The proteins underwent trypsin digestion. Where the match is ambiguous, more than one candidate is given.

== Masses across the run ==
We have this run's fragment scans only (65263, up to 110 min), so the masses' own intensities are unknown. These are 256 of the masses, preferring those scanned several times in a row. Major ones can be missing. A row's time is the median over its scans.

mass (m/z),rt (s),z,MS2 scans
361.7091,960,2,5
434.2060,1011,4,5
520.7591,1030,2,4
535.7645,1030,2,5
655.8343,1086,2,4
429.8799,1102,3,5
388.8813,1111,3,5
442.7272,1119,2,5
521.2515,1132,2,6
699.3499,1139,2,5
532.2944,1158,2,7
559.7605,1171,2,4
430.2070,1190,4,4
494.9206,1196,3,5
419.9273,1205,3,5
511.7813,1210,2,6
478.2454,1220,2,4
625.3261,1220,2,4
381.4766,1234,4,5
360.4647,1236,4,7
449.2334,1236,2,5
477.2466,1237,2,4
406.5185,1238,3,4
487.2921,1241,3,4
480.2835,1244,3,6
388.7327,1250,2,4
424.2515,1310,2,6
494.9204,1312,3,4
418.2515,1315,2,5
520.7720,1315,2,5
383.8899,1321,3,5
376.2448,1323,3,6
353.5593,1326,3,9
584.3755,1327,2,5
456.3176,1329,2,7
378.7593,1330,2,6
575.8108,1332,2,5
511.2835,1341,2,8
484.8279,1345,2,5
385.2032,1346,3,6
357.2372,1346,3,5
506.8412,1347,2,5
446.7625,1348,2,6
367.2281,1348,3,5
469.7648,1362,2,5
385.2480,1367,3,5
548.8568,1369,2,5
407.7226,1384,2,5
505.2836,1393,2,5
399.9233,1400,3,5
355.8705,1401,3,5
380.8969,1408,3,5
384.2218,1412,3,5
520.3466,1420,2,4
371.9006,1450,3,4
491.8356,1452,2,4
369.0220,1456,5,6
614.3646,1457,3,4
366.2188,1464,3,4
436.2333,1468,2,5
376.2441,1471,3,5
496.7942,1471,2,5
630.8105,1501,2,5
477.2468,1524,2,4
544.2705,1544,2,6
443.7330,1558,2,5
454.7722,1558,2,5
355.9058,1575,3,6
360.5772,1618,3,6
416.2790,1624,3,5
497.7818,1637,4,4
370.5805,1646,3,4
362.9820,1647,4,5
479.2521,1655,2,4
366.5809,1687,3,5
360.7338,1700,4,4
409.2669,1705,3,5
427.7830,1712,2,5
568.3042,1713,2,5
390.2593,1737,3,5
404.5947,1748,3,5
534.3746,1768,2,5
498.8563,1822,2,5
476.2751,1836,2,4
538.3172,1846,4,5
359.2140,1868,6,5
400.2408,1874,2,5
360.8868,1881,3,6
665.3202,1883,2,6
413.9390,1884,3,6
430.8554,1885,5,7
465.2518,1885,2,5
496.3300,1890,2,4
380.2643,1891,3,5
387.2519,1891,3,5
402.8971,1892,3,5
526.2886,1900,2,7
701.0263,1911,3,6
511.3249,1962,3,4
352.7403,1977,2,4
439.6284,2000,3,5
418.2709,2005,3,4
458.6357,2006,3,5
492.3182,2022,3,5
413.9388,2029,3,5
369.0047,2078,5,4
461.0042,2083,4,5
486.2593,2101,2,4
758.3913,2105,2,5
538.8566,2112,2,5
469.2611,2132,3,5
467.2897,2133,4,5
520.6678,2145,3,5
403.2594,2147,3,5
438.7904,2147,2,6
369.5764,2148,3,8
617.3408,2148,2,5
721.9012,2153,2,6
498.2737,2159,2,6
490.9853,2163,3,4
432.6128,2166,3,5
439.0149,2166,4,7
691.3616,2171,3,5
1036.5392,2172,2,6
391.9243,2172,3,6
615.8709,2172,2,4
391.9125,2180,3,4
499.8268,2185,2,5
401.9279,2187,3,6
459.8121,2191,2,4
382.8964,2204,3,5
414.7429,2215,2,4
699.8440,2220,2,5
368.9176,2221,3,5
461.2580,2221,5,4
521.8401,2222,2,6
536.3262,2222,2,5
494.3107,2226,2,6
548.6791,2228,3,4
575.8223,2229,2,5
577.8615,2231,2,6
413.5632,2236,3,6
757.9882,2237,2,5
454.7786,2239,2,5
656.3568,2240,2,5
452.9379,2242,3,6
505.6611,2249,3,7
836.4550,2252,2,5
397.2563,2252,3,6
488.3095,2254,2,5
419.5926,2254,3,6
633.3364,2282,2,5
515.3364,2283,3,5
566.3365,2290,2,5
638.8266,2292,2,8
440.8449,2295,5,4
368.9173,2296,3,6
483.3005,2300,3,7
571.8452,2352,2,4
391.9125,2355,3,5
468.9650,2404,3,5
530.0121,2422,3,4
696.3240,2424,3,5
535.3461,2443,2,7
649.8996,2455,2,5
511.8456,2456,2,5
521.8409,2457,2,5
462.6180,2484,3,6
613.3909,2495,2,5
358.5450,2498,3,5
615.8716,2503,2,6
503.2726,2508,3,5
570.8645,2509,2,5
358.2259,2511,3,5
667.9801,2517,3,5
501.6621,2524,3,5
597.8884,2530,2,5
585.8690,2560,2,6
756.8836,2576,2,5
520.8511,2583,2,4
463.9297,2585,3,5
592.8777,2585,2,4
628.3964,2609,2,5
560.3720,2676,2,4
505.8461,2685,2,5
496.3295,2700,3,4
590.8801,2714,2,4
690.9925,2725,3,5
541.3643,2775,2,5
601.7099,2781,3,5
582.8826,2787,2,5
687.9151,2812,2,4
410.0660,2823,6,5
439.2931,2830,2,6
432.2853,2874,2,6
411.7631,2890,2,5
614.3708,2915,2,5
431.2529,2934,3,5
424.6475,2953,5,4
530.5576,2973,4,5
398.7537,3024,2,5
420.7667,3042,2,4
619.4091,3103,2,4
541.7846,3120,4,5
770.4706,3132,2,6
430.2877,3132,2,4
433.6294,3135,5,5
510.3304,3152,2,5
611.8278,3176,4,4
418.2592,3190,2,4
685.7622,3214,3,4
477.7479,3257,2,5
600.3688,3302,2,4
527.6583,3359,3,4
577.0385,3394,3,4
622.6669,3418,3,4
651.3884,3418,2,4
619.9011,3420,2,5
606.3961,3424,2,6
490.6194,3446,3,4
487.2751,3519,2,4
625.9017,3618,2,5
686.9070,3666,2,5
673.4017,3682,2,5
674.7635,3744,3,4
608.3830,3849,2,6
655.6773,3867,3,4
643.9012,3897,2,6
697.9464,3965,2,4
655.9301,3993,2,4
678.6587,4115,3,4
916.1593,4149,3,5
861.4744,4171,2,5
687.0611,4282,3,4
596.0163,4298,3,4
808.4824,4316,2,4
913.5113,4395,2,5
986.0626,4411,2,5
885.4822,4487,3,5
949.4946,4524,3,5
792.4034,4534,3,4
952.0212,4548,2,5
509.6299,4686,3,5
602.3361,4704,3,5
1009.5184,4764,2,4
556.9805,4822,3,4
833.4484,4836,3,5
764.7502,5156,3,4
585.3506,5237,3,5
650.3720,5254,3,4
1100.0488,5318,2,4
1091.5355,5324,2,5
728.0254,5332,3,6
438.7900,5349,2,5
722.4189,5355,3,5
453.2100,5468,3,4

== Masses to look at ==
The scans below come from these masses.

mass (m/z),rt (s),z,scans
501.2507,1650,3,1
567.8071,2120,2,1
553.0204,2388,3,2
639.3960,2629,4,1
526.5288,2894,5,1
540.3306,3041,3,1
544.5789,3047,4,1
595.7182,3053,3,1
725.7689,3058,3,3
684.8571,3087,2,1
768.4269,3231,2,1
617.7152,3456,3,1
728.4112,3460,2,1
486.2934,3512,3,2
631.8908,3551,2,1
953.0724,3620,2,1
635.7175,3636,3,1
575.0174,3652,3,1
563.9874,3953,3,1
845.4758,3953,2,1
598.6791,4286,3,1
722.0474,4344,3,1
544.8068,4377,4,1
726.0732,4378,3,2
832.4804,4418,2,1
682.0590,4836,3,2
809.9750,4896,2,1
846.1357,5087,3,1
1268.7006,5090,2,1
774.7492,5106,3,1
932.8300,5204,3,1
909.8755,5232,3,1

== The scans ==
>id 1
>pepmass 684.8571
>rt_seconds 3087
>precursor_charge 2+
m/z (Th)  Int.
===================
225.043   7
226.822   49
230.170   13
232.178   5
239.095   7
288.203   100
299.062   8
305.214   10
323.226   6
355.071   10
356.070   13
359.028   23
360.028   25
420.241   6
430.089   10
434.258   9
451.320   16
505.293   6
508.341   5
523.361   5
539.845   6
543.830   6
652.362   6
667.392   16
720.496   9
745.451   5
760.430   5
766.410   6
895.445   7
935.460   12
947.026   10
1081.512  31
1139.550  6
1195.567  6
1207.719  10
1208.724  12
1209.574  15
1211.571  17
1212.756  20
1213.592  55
Assignments: [(288.203, "y2 +IR"), (935.460, "y8"), (434.258, "b1 +(+304.21)-E"), (505.293, "b2 +A"), (652.362, "b3 +F"), (766.410, "b4 +N"), (895.445, "b5 +E"), (1081.512, "b7 +AD"), (305.214, "tag ion")]
Proposed sequence: (+304.21)-EAFNEADIR
Probability correct: 99%

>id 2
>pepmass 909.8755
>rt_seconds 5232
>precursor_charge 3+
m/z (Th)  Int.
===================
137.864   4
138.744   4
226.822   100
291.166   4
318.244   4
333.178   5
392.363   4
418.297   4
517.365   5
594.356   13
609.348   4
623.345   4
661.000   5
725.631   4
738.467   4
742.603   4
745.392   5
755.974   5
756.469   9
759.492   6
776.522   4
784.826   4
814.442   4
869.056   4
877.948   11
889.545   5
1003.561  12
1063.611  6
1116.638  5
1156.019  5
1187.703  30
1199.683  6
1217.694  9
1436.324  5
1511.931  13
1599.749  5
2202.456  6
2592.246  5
Assignments: [(1187.703, "y8"), (594.356, "y8++"), (418.297, "b1 +(+304.21)-L"), (517.365, "b2 +V"), (759.492, "b4 +LE"), (1003.561, "b6 +ED"), (1116.638, "b7 +L"), (1217.694, "b8 +T"), (889.545, "y5-NH3"), (1199.683, "b8-H2O")]
Proposed sequence: (+304.21)-LVLEEDLTPLLPPSK(+304.21)EIGR
Probability correct: 90%

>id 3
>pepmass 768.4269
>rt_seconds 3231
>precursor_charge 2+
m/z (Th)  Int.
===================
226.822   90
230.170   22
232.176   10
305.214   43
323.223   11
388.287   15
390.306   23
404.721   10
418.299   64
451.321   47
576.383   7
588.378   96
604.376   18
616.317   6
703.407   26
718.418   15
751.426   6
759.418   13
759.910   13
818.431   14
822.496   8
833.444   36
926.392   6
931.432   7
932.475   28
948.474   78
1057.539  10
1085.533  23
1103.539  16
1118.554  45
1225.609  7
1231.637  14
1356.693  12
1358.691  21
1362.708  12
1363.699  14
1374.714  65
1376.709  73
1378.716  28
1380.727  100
Assignments: [(451.321, "y1 +K(+304.21)"), (588.378, "y2 +H"), (703.407, "y3 +D"), (818.431, "y4 +D"), (932.475, "y5 +N"), (1118.554, "y6 +W"), (418.299, "b1 +(+304.21)-L"), (604.376, "b2 +W"), (718.418, "b3 +N"), (833.444, "b4 +D"), (948.474, "b5 +D"), (1085.533, "b6 +H"), (390.306, "a1"), (576.383, "a2"), (1057.539, "a6"), (759.418, "precursor-H2O++"), (759.910, "precursor-NH3++"), (305.214, "tag ion")]
Proposed sequence: (+304.21)-LWNDDHK(+304.21)
Probability correct: 99%

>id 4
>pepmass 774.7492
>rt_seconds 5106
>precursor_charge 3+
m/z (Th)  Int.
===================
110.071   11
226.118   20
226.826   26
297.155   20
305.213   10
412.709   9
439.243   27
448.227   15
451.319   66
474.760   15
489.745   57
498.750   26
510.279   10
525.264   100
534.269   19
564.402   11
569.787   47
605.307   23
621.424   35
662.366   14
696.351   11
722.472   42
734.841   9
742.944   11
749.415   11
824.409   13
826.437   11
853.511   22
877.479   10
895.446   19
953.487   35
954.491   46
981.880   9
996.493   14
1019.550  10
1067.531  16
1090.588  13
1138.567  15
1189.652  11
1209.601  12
Assignments: [(451.319, "y1 +K(+304.21)"), (564.402, "y2 +I"), (621.424, "y3 +G"), (722.472, "y4 +T"), (853.511, "y5 +M"), (696.351, "b3 +(+304.21)-FED"), (824.409, "b4 +Q"), (895.446, "b5 +A"), (996.493, "b6 +T"), (1067.531, "b7 +A"), (1138.567, "b8 +A"), (1209.601, "b9 +A"), (305.213, "tag ion")]
Proposed sequence: (+304.21)-FEDQATAAAM(+15.99)LMTGIK(+304.21)
Probability correct: 98%

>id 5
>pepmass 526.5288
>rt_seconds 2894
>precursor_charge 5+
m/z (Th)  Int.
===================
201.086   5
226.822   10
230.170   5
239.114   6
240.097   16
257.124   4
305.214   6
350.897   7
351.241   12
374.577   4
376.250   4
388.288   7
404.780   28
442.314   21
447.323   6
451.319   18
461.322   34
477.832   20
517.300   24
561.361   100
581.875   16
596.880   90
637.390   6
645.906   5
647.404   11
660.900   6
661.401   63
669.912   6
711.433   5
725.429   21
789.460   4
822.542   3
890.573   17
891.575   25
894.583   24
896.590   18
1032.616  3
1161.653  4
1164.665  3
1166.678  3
Assignments: [(451.319, "y1 +K(+304.21)"), (442.314, "y2++ +K(+304.21)"), (477.832, "y3++ +A"), (351.241, "y4+++ +P"), (376.250, "b1 +(+304.21)-A"), (404.780, "b2++ +K(+304.21)"), (461.322, "b3++ +I"), (561.361, "b5++ +EA"), (596.880, "b6++ +A"), (661.401, "b7++ +E"), (725.429, "b8++ +Q"), (789.460, "b9++ +Q"), (581.875, "y5-NH3++"), (645.906, "y6-NH3++"), (201.086, "internal EA"), (257.124, "internal QQ"), (305.214, "tag ion")]
Proposed sequence: (+304.21)-AK(+304.21)IEAAEQQPAK(+304.21)K(+304.21)
Probability correct: 99%

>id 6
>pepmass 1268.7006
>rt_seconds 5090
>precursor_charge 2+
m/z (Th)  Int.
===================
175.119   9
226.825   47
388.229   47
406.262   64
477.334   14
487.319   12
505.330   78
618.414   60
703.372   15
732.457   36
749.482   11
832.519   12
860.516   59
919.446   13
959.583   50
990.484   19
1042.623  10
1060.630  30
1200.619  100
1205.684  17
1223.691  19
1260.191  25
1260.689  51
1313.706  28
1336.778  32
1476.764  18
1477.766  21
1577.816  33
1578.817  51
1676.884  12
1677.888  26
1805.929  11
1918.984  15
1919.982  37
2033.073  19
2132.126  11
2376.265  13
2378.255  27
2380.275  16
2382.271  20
Assignments: [(175.119, "y1 +R"), (388.229, "y3 +VN"), (703.372, "y6 +VTD"), (919.446, "y8 +SE"), (990.484, "y9 +A"), (1200.619, "y11 +PI"), (1313.706, "y12 +L"), (1476.764, "y13 +Y"), (1577.816, "y14 +T"), (1676.884, "y15 +V"), (1918.984, "y17 +NQ"), (406.262, "b1 +(+304.21)-T"), (505.330, "b2 +V"), (618.414, "b3 +I"), (732.457, "b4 +N"), (860.516, "b5 +Q"), (959.583, "b6 +V"), (1060.630, "b7 +T"), (1223.691, "b8 +Y"), (1336.778, "b9 +L"), (487.319, "b2-H2O"), (1042.623, "b7-H2O"), (1205.684, "b8-H2O"), (2132.126, "b17-NH3"), (477.334, "a2"), (832.519, "a5"), (1260.191, "precursor-NH3++"), (1260.689, "precursor-NH3++ isotope"), (1477.766, "y13 isotope"), (1578.817, "y14 isotope")]
Proposed sequence: (+304.21)-TVINQVTYLPIASEVTDVNR
Probability correct: 99%

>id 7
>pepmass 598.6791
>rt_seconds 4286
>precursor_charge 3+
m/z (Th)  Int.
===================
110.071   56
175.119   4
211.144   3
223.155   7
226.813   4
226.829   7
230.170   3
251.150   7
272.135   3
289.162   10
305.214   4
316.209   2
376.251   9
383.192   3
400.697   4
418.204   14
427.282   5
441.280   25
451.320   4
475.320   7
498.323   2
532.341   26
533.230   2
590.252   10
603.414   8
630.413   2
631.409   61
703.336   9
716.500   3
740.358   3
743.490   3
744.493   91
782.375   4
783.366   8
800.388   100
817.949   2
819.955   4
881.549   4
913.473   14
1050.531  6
Assignments: [(175.119, "y1 +R"), (289.162, "y2 +N"), (418.204, "y3 +E"), (533.230, "y4 +D"), (590.252, "y5 +G"), (703.336, "y6 +L"), (800.388, "y7 +P"), (400.697, "y7++"), (913.473, "y8 +L"), (1050.531, "y9 +H"), (376.251, "b1 +(+304.21)-A"), (475.320, "b2 +V"), (532.341, "b3 +G"), (631.409, "b4 +V"), (744.493, "b5 +L"), (881.549, "b6 +H"), (441.280, "b6++"), (272.135, "y2-NH3"), (782.375, "y7-H2O"), (783.366, "y7-NH3"), (603.414, "a4"), (716.500, "a5"), (211.144, "internal LP"), (223.155, "internal LH-CO"), (251.150, "internal LH"), (383.192, "internal PLGD"), (110.071, "immonium H"), (305.214, "tag ion")]
Proposed sequence: (+304.21)-AVGVLHLPLGDENR
Probability correct: 99%

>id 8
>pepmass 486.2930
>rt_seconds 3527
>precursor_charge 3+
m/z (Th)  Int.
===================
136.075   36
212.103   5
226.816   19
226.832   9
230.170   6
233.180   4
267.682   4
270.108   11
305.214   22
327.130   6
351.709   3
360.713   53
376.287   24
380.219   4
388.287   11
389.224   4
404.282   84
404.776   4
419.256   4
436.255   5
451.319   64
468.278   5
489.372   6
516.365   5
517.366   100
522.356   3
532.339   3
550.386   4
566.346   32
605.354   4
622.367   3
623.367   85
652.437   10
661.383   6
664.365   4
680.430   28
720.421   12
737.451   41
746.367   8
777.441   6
Assignments: [(451.319, "y1 +K(+304.21)"), (566.346, "y2 +D"), (623.367, "y3 +G"), (720.421, "y4 +P"), (360.713, "y4++"), (777.441, "y5 +G"), (389.224, "y5++"), (404.282, "b1 +(+304.21)-V"), (517.366, "b2 +L"), (680.430, "b3 +Y"), (737.451, "b4 +G"), (605.354, "y3-H2O"), (351.709, "y4-H2O++"), (380.219, "y5-H2O++"), (376.287, "a1"), (489.372, "a2"), (652.437, "a3"), (212.103, "internal GPG"), (270.108, "internal PGD"), (327.130, "internal GPGD"), (136.075, "immonium Y"), (305.214, "tag ion")]
Proposed sequence: (+304.21)-VLYGPGDK(+304.21)
Probability correct: 99%

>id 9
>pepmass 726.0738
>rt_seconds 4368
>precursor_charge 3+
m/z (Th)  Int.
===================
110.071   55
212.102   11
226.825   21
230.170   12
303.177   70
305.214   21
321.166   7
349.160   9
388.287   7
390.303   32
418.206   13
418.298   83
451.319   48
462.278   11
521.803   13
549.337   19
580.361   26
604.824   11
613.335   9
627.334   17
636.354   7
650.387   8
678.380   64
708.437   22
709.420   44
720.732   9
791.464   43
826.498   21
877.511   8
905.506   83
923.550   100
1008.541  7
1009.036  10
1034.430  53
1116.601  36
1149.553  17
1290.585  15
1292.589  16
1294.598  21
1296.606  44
Assignments: [(451.319, "y1 +K(+304.21)"), (580.361, "y2 +E"), (826.498, "y4 +VF"), (923.550, "y5 +P"), (462.278, "y5++"), (636.354, "y8++ +PNH"), (418.298, "b1 +(+304.21)-I"), (549.337, "b2 +M"), (678.380, "b3 +E"), (791.464, "b4 +I"), (905.506, "b5 +N"), (1116.601, "b7 +PN"), (627.334, "b8++ +H"), (709.420, "y3-H2O"), (521.803, "y6-H2O++"), (390.303, "a1"), (650.387, "a3"), (877.511, "a5"), (212.102, "internal NP"), (349.160, "internal PNH"), (110.071, "immonium H"), (305.214, "tag ion")]
Proposed sequence: (+304.21)-IMEINPNHPVFEK(+304.21)
Probability correct: 99%

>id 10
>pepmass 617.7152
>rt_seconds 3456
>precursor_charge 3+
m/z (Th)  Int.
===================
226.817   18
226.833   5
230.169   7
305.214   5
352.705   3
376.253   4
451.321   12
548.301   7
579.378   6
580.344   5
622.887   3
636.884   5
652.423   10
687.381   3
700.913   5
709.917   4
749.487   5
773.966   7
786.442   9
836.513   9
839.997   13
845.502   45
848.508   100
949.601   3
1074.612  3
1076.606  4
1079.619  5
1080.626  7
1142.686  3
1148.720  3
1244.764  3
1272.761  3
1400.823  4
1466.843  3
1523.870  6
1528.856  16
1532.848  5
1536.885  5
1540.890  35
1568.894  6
Assignments: [(451.321, "y1 +K(+304.21)"), (579.378, "y2 +Q"), (749.487, "y4 +GL"), (836.513, "y5 +S"), (949.601, "y6 +I"), (652.423, "y9++ +RVV"), (376.253, "b1 +(+304.21)-A"), (548.301, "b3 +GD"), (352.705, "b4++ +R"), (580.344, "b9++"), (1272.761, "b10 +L"), (636.884, "b10++"), (1400.823, "b11 +Q"), (700.913, "b11++"), (687.381, "b4-NH3"), (786.442, "b5-NH3"), (1244.764, "a10"), (305.214, "tag ion")]
Proposed sequence: (+304.21)-AGDRVVISGLQK(+304.21)
Probability correct: 99%

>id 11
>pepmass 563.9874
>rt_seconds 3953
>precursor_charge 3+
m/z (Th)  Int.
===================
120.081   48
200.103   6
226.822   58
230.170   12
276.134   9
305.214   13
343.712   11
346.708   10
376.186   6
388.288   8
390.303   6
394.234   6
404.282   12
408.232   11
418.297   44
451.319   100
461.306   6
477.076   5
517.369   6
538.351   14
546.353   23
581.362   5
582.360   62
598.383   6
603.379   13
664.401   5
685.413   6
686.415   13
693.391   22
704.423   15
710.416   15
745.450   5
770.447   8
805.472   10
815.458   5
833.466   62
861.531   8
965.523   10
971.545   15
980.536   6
Assignments: [(451.319, "y1 +K(+304.21)"), (582.360, "y2 +M"), (710.416, "y3 +Q"), (418.297, "b1 +(+304.21)-L"), (546.353, "b2 +Q"), (603.379, "b3 +G"), (704.423, "b4 +T"), (833.466, "b5 +E"), (980.536, "b6 +F"), (693.391, "y3-NH3"), (686.415, "b4-H2O"), (815.458, "b5-H2O"), (390.303, "a1"), (805.472, "a5"), (276.134, "internal FQ"), (120.081, "immonium F"), (305.214, "tag ion")]
Proposed sequence: (+304.21)-LQGTEFQMK(+304.21)
Probability correct: 99%

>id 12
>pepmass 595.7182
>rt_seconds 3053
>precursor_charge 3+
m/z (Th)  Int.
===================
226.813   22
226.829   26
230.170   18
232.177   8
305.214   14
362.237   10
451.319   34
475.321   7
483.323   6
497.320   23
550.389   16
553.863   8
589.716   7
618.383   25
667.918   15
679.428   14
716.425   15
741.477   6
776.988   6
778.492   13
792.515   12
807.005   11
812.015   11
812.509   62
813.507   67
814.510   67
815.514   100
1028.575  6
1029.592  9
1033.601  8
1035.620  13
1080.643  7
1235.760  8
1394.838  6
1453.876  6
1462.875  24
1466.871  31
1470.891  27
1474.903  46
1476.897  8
Assignments: [(451.319, "y1 +K(+304.21)"), (550.389, "y2 +V"), (679.428, "y3 +E"), (792.515, "y4 +L"), (362.237, "b1 +(+304.21)-G"), (497.320, "b4++ +K(+304.21)AQ"), (553.863, "b5++ +L"), (1235.760, "b6 +E"), (618.383, "b6++"), (667.918, "b7++ +V"), (589.716, "precursor-H2O+++"), (305.214, "tag ion")]
Proposed sequence: (+304.21)-GK(+304.21)AQLEVK(+304.21)
Probability correct: 99%

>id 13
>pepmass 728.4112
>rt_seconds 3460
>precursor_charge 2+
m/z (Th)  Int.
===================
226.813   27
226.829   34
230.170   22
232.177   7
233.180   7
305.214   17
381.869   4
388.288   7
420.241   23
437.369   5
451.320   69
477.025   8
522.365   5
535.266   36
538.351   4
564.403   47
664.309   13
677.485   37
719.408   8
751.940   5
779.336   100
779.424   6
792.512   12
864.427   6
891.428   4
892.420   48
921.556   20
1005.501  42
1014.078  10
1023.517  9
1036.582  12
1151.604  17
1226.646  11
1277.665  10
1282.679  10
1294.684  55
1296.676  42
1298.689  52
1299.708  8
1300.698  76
Assignments: [(451.320, "y1 +K(+304.21)"), (564.403, "y2 +L"), (677.485, "y3 +I"), (792.512, "y4 +D"), (921.556, "y5 +E"), (1036.582, "y6 +D"), (420.241, "b1 +(+304.21)-D"), (535.266, "b2 +D"), (664.309, "b3 +E"), (779.336, "b4 +D"), (892.420, "b5 +I"), (1005.501, "b6 +L"), (864.427, "a5"), (719.408, "precursor-H2O++"), (305.214, "tag ion")]
Proposed sequence: (+304.21)-DDEDILK(+304.21)
Probability correct: 99%

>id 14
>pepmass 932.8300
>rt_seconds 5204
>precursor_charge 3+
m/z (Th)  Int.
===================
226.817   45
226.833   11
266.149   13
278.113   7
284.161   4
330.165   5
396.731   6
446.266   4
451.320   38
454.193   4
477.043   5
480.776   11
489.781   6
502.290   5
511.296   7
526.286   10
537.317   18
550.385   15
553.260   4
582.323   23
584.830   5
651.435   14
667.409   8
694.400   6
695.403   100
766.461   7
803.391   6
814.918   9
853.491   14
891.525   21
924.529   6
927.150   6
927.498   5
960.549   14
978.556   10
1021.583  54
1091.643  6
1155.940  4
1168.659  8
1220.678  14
Assignments: [(451.320, "y1 +K(+304.21)"), (550.385, "y2 +V"), (651.435, "y3 +T"), (766.461, "y4 +D"), (853.491, "y5 +S"), (924.529, "y6 +A"), (1021.583, "y7 +P"), (511.296, "y7++"), (1168.659, "y8 +F"), (584.830, "y8++"), (582.323, "b2 +(+304.21)-NY"), (695.403, "b3 +I"), (891.525, "b5 +PV"), (978.556, "b6 +S"), (1091.643, "b7 +I"), (1220.678, "b8 +E"), (502.290, "y7-H2O++"), (960.549, "b6-H2O"), (667.409, "a3"), (927.150, "precursor-NH3+++"), (266.149, "internal PVS-H2O"), (278.113, "internal YN"), (284.161, "internal PVS"), (330.165, "internal SIE"), (526.286, "internal PVSIE")]
Proposed sequence: (+304.21)-NYIPVSIEYNMFPASDTVK(+304.21)
Probability correct: 99%

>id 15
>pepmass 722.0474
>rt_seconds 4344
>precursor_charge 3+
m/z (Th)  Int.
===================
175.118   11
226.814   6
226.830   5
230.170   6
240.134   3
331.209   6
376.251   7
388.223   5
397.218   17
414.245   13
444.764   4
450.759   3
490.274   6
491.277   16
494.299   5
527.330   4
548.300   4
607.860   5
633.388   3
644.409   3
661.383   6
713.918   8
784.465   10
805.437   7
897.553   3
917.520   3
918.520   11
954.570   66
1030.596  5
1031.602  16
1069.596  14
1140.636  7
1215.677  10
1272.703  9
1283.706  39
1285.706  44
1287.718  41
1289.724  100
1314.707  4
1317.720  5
Assignments: [(175.118, "y1 +R"), (331.209, "y3 +GV"), (388.223, "b5++"), (444.764, "b6++ +I"), (494.299, "b7++ +V"), (607.860, "b9++ +LN")]
Proposed sequence: (+304.21)-RGAGEIVLNMMNQDGVR
Probability correct: 90%
Probable second peptide in the scan: (+304.21)-ADGIGSLLPAAR [z=2] - y4 414.245, b2 491.277, y5 527.330, b3 548.300, b4 661.383, y8 784.465, b6 805.437, y9 897.553, b7 918.520, y10 954.570, b8 1031.602, y11 1069.596

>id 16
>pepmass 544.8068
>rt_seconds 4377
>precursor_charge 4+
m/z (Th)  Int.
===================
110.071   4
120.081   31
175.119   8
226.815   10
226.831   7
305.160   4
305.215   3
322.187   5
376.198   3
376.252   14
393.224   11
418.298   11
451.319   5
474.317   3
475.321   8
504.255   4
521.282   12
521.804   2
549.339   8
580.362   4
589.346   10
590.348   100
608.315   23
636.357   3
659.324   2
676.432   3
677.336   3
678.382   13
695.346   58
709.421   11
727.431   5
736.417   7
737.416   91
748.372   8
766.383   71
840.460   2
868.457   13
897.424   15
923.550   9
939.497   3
Same neutral mass as scan 9, in a different charge state and at about the same time. Shared peaks include scan 9's b1, b2, b3, y1, y2, y5 and y8++.
Assignments: [(451.319, "y1 +K(+304.21)"), (580.362, "y2 +E"), (727.431, "y3 +F"), (923.550, "y5 +PV"), (636.357, "y8++ +PNH"), (418.298, "b1 +(+304.21)-I"), (549.339, "b2 +M"), (678.382, "b3 +E"), (709.421, "y3-H2O"), (521.804, "y6-H2O++"), (110.071, "immonium H"), (120.081, "immonium F"), (305.215, "tag ion")]
Proposed sequence: (+304.21)-IMEINPNHPVFEK(+304.21)
Probability correct: 99%
Probable second peptide in the scan: (+304.21)-AVDFMASSQAFR [z=3] - y1 175.119, y2 322.187, y3 393.224, b2 475.321, y4 521.282, b3 590.348, y5 608.315, y6 695.346, b4 737.416, y7 766.383, b5 868.457, y8 897.424, b6 939.497

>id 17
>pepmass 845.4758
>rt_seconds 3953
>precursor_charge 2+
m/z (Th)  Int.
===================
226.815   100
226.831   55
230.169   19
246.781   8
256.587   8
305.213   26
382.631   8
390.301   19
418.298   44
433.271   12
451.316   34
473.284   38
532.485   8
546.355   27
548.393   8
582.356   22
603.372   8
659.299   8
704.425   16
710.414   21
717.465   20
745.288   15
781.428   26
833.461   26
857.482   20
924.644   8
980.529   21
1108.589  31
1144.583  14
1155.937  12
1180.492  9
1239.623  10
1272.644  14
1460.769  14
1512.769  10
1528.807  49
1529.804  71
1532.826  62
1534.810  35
The same neutral mass as scan 11, at another charge and at about the same time. Recurring here: that scan's b2, b3, b4, b5, b6, y1, y2 and y3.
Assignments: [(451.316, "y1 +K(+304.21)"), (582.356, "y2 +M"), (710.414, "y3 +Q"), (857.482, "y4 +F"), (1144.583, "y7 +GTE"), (1272.644, "y8 +Q"), (418.298, "b1 +(+304.21)-L"), (546.355, "b2 +Q"), (603.372, "b3 +G"), (704.425, "b4 +T"), (833.461, "b5 +E"), (980.529, "b6 +F"), (1108.589, "b7 +Q"), (1239.623, "b8 +M"), (390.301, "a1"), (305.213, "tag ion")]
Proposed sequence: (+304.21)-LQGTEFQMK(+304.21)
Probability correct: 99%

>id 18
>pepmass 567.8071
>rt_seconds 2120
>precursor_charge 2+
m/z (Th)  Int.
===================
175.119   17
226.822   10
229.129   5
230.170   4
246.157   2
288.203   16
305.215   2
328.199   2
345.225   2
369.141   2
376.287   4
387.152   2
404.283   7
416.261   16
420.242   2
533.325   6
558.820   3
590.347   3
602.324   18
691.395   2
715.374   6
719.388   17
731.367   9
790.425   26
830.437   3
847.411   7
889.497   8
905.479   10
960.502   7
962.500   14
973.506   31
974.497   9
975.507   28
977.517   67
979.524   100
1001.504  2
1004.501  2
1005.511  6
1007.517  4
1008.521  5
Assignments: [(175.119, "y1 +R"), (288.203, "y2 +L"), (715.374, "y7"), (420.242, "b1 +(+304.21)-D"), (847.411, "b6"), (960.502, "b7 +L"), (305.215, "tag ion")]
Proposed sequence: (+304.21)-DTGPGDLR
Probability correct: 90%
Probable second peptide in the scan: (+304.21)-VEGEAVAR [z=2] - y2 246.157, y3 345.225, y4 416.261, b2 533.325, b3 590.347, y6 602.324, b4 719.388, y7 731.367, b5 790.425, b6 889.497

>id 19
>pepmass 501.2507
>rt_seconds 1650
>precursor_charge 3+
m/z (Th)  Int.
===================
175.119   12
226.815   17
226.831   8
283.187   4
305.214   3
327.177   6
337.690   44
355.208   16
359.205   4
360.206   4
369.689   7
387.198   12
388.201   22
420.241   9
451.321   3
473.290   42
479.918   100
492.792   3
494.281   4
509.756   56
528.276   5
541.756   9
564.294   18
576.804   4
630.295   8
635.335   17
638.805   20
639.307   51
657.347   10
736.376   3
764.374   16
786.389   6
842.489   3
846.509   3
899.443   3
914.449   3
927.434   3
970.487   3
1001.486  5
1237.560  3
Assignments: [(175.119, "y1 +R"), (369.689, "y5++"), (541.756, "y9++"), (420.241, "b1 +(+304.21)-D"), (564.294, "b3 +SG"), (635.335, "b4 +A"), (764.374, "b5 +E"), (927.434, "b6 +Y"), (355.208, "y3-CH4SO"), (337.690, "y5-CH4SO++"), (509.756, "y9-CH4SO++"), (736.376, "a5"), (899.443, "a6"), (479.918, "precursor-CH4SO+++"), (305.214, "tag ion")]
Proposed sequence: (+304.21)-DSGAEYRPM(+15.99)R
Probability correct: 99%

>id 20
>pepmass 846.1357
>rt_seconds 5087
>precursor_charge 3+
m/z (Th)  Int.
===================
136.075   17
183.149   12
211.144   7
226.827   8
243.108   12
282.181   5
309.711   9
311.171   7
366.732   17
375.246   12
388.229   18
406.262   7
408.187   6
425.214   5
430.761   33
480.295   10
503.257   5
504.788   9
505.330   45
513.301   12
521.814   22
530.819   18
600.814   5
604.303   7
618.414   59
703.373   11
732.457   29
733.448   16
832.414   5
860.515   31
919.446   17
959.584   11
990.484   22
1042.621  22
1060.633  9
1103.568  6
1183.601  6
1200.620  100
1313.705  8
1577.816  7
The same neutral mass as scan 6, in a different charge state and at about the same time. Shared peaks include that scan's b7, y3, y6, y8, y9, y11, y12 and y14.
Assignments: [(388.229, "y3 +VNR"), (503.257, "y4 +D"), (604.303, "y5 +T"), (703.373, "y6 +V"), (832.414, "y7 +E"), (919.446, "y8 +S"), (990.484, "y9 +A"), (1103.568, "y10 +I"), (1200.620, "y11 +P"), (600.814, "y11++"), (1313.705, "y12 +L"), (1577.816, "y14 +TY"), (406.262, "b1 +(+304.21)-T"), (505.330, "b2 +V"), (618.414, "b3 +I"), (732.457, "b4 +N"), (860.515, "b5 +Q"), (959.584, "b6 +V"), (1060.633, "b7 +T"), (1183.601, "y11-NH3"), (1042.621, "b7-H2O"), (183.149, "internal LP-CO"), (211.144, "internal LP"), (243.108, "internal NQ"), (282.181, "internal PIA"), (136.075, "immonium Y")]
Proposed sequence: (+304.21)-TVINQVTYLPIASEVTDVNR
Probability correct: 99%

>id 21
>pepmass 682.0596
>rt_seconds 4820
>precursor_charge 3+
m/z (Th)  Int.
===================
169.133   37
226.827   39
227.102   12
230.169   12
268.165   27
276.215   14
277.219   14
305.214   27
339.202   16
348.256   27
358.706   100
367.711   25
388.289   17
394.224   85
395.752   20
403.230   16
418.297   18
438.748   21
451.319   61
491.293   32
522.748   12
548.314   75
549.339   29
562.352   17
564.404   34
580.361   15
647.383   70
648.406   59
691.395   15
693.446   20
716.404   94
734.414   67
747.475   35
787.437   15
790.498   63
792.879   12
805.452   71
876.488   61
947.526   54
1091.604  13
Assignments: [(451.319, "y1 +K(+304.21)"), (564.404, "y2 +L"), (693.446, "y3 +Q(+0.98)"), (790.498, "y4 +P"), (395.752, "y4++"), (418.297, "b1 +(+304.21)-L"), (549.339, "b2 +M"), (648.406, "b3 +V"), (747.475, "b4 +V"), (1091.604, "b7 +SEQ"), (305.214, "tag ion")]
Proposed sequence: (+304.21)-LMVVSEQYPQ(+0.98)LK(+304.21)
Probability correct: 99%

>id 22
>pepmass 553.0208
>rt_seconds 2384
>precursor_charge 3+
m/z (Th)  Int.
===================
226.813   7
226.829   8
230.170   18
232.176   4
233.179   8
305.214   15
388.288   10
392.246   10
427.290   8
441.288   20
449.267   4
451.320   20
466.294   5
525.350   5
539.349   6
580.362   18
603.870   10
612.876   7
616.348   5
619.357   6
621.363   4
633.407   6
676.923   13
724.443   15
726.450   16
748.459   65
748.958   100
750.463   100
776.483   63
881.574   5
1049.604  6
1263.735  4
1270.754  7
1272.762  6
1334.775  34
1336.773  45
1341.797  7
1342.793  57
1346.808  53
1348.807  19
Assignments: [(451.320, "y1 +K(+304.21)"), (580.362, "y2 +E"), (776.483, "y4 +PV"), (633.407, "y6++ +GK(+304.21)"), (392.246, "b1 +(+304.21)-S"), (449.267, "b2 +G"), (881.574, "b3 +K(+304.21)"), (441.288, "b3++"), (539.349, "b5++ +PV"), (603.870, "b6++ +E"), (305.214, "tag ion")]
Proposed sequence: (+304.21)-SGK(+304.21)PVEK(+304.21)
Probability correct: 99%

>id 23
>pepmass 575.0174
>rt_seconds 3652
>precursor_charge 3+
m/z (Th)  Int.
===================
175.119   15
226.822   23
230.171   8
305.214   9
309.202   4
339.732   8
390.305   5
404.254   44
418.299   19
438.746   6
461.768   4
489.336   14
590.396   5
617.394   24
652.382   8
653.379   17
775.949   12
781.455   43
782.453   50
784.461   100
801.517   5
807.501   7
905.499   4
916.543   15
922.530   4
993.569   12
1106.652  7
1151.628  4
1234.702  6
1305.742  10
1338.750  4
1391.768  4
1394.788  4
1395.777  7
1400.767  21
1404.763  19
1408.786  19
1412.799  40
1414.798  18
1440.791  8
Assignments: [(175.119, "y1 +R"), (339.732, "y3++ +AK(+304.21)"), (807.501, "y4 +E"), (404.254, "y4++"), (922.530, "y5 +D"), (461.768, "y5++"), (993.569, "y6 +A"), (1106.652, "y7 +L"), (1234.702, "y8 +Q"), (1305.742, "y9 +A"), (653.379, "y9++"), (418.299, "b1 +(+304.21)-L"), (489.336, "b2 +A"), (617.394, "b3 +Q"), (801.517, "b5 +LA"), (916.543, "b6 +D"), (590.396, "y2-NH3"), (905.499, "y5-NH3"), (390.305, "a1"), (305.214, "tag ion")]
Proposed sequence: (+304.21)-LAQLADEAK(+304.21)R
Probability correct: 99%

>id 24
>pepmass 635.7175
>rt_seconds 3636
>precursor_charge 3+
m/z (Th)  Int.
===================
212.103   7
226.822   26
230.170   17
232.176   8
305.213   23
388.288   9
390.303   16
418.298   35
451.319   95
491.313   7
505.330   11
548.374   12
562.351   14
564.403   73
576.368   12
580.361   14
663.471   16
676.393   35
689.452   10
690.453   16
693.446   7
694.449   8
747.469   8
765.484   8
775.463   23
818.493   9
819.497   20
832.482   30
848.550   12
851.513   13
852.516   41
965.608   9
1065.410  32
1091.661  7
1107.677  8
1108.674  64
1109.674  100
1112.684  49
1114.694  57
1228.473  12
Assignments: [(451.319, "y1 +K(+304.21)"), (564.403, "y2 +L"), (663.471, "y3 +V"), (848.550, "y5 +GQ"), (491.313, "b2 +(+304.21)-SV"), (562.351, "b3 +A"), (676.393, "b4 +N"), (775.463, "b5 +V"), (832.482, "b6 +G"), (747.469, "a5"), (212.103, "internal GPG"), (305.213, "tag ion")]
Proposed sequence: (+304.21)-SVANVGPGAGQVLK(+304.21)
Probability correct: 99%

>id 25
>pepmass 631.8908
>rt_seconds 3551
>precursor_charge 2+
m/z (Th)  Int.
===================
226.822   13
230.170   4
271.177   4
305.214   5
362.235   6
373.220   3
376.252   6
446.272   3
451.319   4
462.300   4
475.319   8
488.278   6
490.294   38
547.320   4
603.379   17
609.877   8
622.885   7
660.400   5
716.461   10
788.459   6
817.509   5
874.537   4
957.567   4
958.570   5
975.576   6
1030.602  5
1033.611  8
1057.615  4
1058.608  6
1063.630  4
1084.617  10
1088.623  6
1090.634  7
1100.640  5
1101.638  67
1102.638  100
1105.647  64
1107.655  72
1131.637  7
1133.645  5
Assignments: [(446.272, "y4"), (547.320, "y5 +T"), (660.400, "y6 +L"), (788.459, "y7 +Q"), (362.235, "b1 +(+304.21)-G"), (475.319, "b2 +I"), (603.379, "b3 +Q"), (716.461, "b4 +L"), (817.509, "b5 +T"), (874.537, "b6 +G"), (975.576, "b7 +T"), (271.177, "y2-NH3"), (957.567, "b7-H2O"), (622.885, "precursor-H2O++"), (305.214, "tag ion"), (958.570, "b7-H2O isotope")]
Proposed sequence: (+304.21)-GIQLTGTIR
Probability correct: 99%

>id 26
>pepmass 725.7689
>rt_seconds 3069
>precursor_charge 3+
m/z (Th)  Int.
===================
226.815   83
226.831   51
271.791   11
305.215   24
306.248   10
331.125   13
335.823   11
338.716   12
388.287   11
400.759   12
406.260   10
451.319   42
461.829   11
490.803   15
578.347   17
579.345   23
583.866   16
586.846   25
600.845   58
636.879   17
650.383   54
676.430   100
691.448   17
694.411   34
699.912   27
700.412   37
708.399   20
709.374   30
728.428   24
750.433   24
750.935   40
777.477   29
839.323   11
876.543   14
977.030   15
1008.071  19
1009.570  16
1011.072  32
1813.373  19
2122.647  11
Assignments: [(451.319, "y1 +K(+304.21)"), (676.430, "y3 +PQ"), (338.716, "y3++"), (777.477, "y4 +T"), (876.543, "y5 +V"), (490.803, "b3++ +(+304.21)-K(+304.21)NE"), (600.845, "b5++ +GY"), (650.383, "b6++ +V"), (699.912, "b7++ +V"), (750.433, "b8++ +T"), (305.215, "tag ion"), (700.412, "b7++ isotope"), (750.935, "b8++ isotope")]
Proposed sequence: (+304.21)-K(+304.21)NEGYVVTPQK(+304.21)
Probability correct: 99%

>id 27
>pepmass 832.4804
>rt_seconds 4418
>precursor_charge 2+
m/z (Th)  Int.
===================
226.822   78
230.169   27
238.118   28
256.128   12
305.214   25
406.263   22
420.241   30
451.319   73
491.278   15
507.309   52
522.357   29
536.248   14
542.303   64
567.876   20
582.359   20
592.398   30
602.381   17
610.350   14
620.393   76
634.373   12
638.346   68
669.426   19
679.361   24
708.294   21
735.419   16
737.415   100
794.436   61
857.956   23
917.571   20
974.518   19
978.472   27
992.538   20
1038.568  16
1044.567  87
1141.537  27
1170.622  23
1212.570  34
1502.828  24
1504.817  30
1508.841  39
Assignments: [(451.319, "y1 +K(+304.21)"), (522.357, "y2 +A"), (669.426, "y3 +F"), (1044.567, "y6 +PDY"), (406.263, "b1 +(+304.21)-T"), (507.309, "b2 +T"), (620.393, "b3 +I"), (602.381, "b3-H2O"), (592.398, "a3"), (305.214, "tag ion")]
Proposed sequence: (+304.21)-TTIPDYFAK(+304.21)
Probability correct: 99%
Probable second peptide in the scan: (+304.21)-DAFVGPTLIAYSM(+15.99)EHPGAAAR [z=3] - b2 491.278, y6 542.303, b3 638.346, y7 679.361, b4 737.415, b5 794.436, b7 992.538

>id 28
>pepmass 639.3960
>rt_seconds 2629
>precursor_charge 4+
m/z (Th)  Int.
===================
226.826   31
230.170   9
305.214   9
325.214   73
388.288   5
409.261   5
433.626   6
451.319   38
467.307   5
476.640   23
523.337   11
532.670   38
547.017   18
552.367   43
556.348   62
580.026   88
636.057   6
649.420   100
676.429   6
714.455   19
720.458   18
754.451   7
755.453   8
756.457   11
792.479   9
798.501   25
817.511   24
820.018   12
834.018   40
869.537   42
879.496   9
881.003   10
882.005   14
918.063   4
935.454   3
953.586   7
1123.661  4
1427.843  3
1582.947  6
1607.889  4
Assignments: [(451.319, "y1 +K(+304.21)"), (552.367, "y2 +T"), (649.420, "y3 +P"), (325.214, "y3++"), (720.458, "y4 +A"), (817.511, "y5 +P"), (409.261, "y5++"), (433.626, "b3+++ +(+304.21)-K(+304.21)K(+304.21)E"), (714.455, "b4++ +E"), (476.640, "b4+++"), (798.501, "b6++ +PA"), (532.670, "b6+++"), (834.018, "b7++ +A"), (556.348, "b7+++"), (869.537, "b8++ +A"), (580.026, "b8+++"), (918.063, "b9++ +P"), (953.586, "b10++ +A"), (636.057, "b10+++"), (305.214, "tag ion")]
Proposed sequence: (+304.21)-K(+304.21)K(+304.21)EEPAAAPAPTK(+304.21)
Probability correct: 99%

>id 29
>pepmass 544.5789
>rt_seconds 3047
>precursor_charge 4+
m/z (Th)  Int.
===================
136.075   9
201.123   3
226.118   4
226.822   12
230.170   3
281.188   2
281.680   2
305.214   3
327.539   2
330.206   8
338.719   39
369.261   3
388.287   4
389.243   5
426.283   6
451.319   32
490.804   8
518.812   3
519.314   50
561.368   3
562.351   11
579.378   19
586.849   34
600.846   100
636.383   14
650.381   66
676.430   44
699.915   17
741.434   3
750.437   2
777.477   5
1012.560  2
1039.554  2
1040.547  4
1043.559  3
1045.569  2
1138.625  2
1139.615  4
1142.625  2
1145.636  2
The same neutral mass as scan 26, at another charge and at about the same time. The peaks in common include that scan's b5++, b6++, b7++, b8++, y1, y3, y3++ and y4.
Assignments: [(451.319, "y1 +K(+304.21)"), (579.378, "y2 +Q"), (676.430, "y3 +P"), (338.719, "y3++"), (777.477, "y4 +T"), (389.243, "y4++"), (369.261, "b1++ +(+304.21)-K(+304.21)"), (426.283, "b2++ +N"), (490.804, "b3++ +E"), (519.314, "b4++ +G"), (600.846, "b5++ +Y"), (650.381, "b6++ +V"), (699.915, "b7++ +V"), (750.437, "b8++ +T"), (561.368, "y2-H2O"), (562.351, "y2-NH3"), (281.680, "y2-NH3++"), (330.206, "y3-NH3++"), (741.434, "b8-H2O++"), (201.123, "internal VT"), (226.118, "internal PQ"), (136.075, "immonium Y"), (305.214, "tag ion")]
Proposed sequence: (+304.21)-K(+304.21)NEGYVVTPQK(+304.21)
Probability correct: 99%

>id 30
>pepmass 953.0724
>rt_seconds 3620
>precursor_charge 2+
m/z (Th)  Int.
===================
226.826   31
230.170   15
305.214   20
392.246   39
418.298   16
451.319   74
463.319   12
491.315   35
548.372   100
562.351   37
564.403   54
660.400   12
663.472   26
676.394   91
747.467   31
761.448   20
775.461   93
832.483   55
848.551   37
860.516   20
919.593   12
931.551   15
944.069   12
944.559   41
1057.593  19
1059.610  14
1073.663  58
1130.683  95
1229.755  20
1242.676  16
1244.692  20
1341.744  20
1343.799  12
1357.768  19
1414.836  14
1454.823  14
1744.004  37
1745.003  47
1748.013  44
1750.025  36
The same neutral mass as scan 24, in a different charge state and at about the same time. Recurring here: scan 24's b3, b4, b5, b6, y1, y2, y3 and y5.
Assignments: [(451.319, "y1 +K(+304.21)"), (564.403, "y2 +L"), (663.472, "y3 +V"), (848.551, "y5 +GQ"), (919.593, "y6 +A"), (1073.663, "y8 +PG"), (1130.683, "y9 +G"), (1229.755, "y10 +V"), (1343.799, "y11 +N"), (1414.836, "y12 +A"), (392.246, "b1 +(+304.21)-S"), (491.315, "b2 +V"), (562.351, "b3 +A"), (676.394, "b4 +N"), (775.461, "b5 +V"), (832.483, "b6 +G"), (1057.593, "b9 +PGA"), (1242.676, "b11 +GQ"), (1341.744, "b12 +V"), (1454.823, "b13 +L"), (463.319, "a2"), (747.467, "a5"), (944.069, "precursor-H2O++"), (944.559, "precursor-NH3++"), (305.214, "tag ion")]
Proposed sequence: (+304.21)-SVANVGPGAGQVLK(+304.21)
Probability correct: 99%

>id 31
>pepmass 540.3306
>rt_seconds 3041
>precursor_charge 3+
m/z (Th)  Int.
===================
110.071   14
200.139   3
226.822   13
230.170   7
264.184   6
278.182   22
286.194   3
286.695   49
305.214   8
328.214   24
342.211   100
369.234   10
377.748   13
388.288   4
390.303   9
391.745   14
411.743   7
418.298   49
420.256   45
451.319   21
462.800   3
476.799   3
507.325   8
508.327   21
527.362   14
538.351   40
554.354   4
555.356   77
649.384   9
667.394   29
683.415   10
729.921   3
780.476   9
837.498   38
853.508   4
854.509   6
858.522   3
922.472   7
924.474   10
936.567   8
Assignments: [(451.319, "y1 +K(+304.21)"), (538.351, "y2 +S"), (667.394, "y3 +E"), (780.476, "y4 +L"), (837.498, "y5 +G"), (936.567, "y6 +V"), (418.298, "b1 +(+304.21)-L"), (555.356, "b2 +H"), (278.182, "b2++"), (683.415, "b3 +Q"), (342.211, "b3++"), (391.745, "b4++ +V"), (420.256, "b5++ +G"), (476.799, "b6++ +L"), (649.384, "y3-H2O"), (411.743, "b5-NH3++"), (390.303, "a1"), (527.362, "a2"), (110.071, "immonium H"), (305.214, "tag ion")]
Proposed sequence: (+304.21)-LHQVGLESK(+304.21)
Probability correct: 99%

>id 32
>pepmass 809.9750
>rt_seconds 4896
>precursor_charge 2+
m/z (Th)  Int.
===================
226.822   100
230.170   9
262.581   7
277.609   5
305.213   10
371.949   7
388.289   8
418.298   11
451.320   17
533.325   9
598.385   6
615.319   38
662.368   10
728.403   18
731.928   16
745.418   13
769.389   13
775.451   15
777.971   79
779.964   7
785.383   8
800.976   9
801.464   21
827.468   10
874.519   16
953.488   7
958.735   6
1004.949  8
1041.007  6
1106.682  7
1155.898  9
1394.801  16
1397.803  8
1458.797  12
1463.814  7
Assignments: [(451.320, "y1 +K(+304.21)"), (598.385, "y2 +F"), (745.418, "y3 +M(+15.99)"), (418.298, "b1 +(+304.21)-I"), (533.325, "b2 +D"), (662.368, "b3 +E"), (775.451, "b4 +I"), (874.519, "b5 +V"), (728.403, "y3-NH3"), (827.468, "y4-NH3"), (777.971, "precursor-CH4SO++"), (801.464, "precursor-NH3++"), (305.213, "tag ion")]
Proposed sequence: (+304.21)-IDEIVM(+15.99)FK(+304.21)
Probability correct: 99%

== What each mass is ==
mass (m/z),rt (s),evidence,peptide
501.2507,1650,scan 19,(+304.21)-DSGAEYRPM(+15.99)R
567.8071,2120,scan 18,(+304.21)-DTGPGDLR
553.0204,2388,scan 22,(+304.21)-SGK(+304.21)PVEK(+304.21)
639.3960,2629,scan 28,(+304.21)-K(+304.21)K(+304.21)EEPAAAPAPTK(+304.21)
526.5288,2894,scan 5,(+304.21)-AK(+304.21)IEAAEQQPAK(+304.21)K(+304.21)
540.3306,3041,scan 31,(+304.21)-LHQVGLESK(+304.21)
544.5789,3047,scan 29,(+304.21)-K(+304.21)NEGYVVTPQK(+304.21)
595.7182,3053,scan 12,(+304.21)-GK(+304.21)AQLEVK(+304.21)
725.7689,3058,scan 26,(+304.21)-K(+304.21)NEGYVVTPQK(+304.21)
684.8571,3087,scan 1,(+304.21)-EAFNEADIR
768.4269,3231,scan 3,(+304.21)-LWNDDHK(+304.21)
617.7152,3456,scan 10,(+304.21)-AGDRVVISGLQK(+304.21)
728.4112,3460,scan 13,(+304.21)-DDEDILK(+304.21)
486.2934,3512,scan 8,(+304.21)-VLYGPGDK(+304.21)
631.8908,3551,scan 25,(+304.21)-GIQLTGTIR
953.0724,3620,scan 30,(+304.21)-SVANVGPGAGQVLK(+304.21)
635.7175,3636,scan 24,(+304.21)-SVANVGPGAGQVLK(+304.21)
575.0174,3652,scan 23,(+304.21)-LAQLADEAK(+304.21)R
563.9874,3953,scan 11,(+304.21)-LQGTEFQMK(+304.21)
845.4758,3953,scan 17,(+304.21)-LQGTEFQMK(+304.21)
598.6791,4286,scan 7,(+304.21)-AVGVLHLPLGDENR
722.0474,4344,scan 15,(+304.21)-RGAGEIVLNMMNQDGVR
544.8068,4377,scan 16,(+304.21)-IMEINPNHPVFEK(+304.21)
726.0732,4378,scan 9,(+304.21)-IMEINPNHPVFEK(+304.21)
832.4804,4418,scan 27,(+304.21)-TTIPDYFAK(+304.21)
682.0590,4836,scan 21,(+304.21)-LMVVSEQYPQ(+0.98)LK(+304.21)
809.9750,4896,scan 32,(+304.21)-IDEIVM(+15.99)FK(+304.21)
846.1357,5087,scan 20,(+304.21)-TVINQVTYLPIASEVTDVNR
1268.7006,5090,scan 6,(+304.21)-TVINQVTYLPIASEVTDVNR
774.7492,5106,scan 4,(+304.21)-FEDQATAAAM(+15.99)LMTGIK(+304.21)
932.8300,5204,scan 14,(+304.21)-NYIPVSIEYNMFPASDTVK(+304.21)
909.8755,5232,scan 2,(+304.21)-LVLEEDLTPLLPPSK(+304.21)EIGR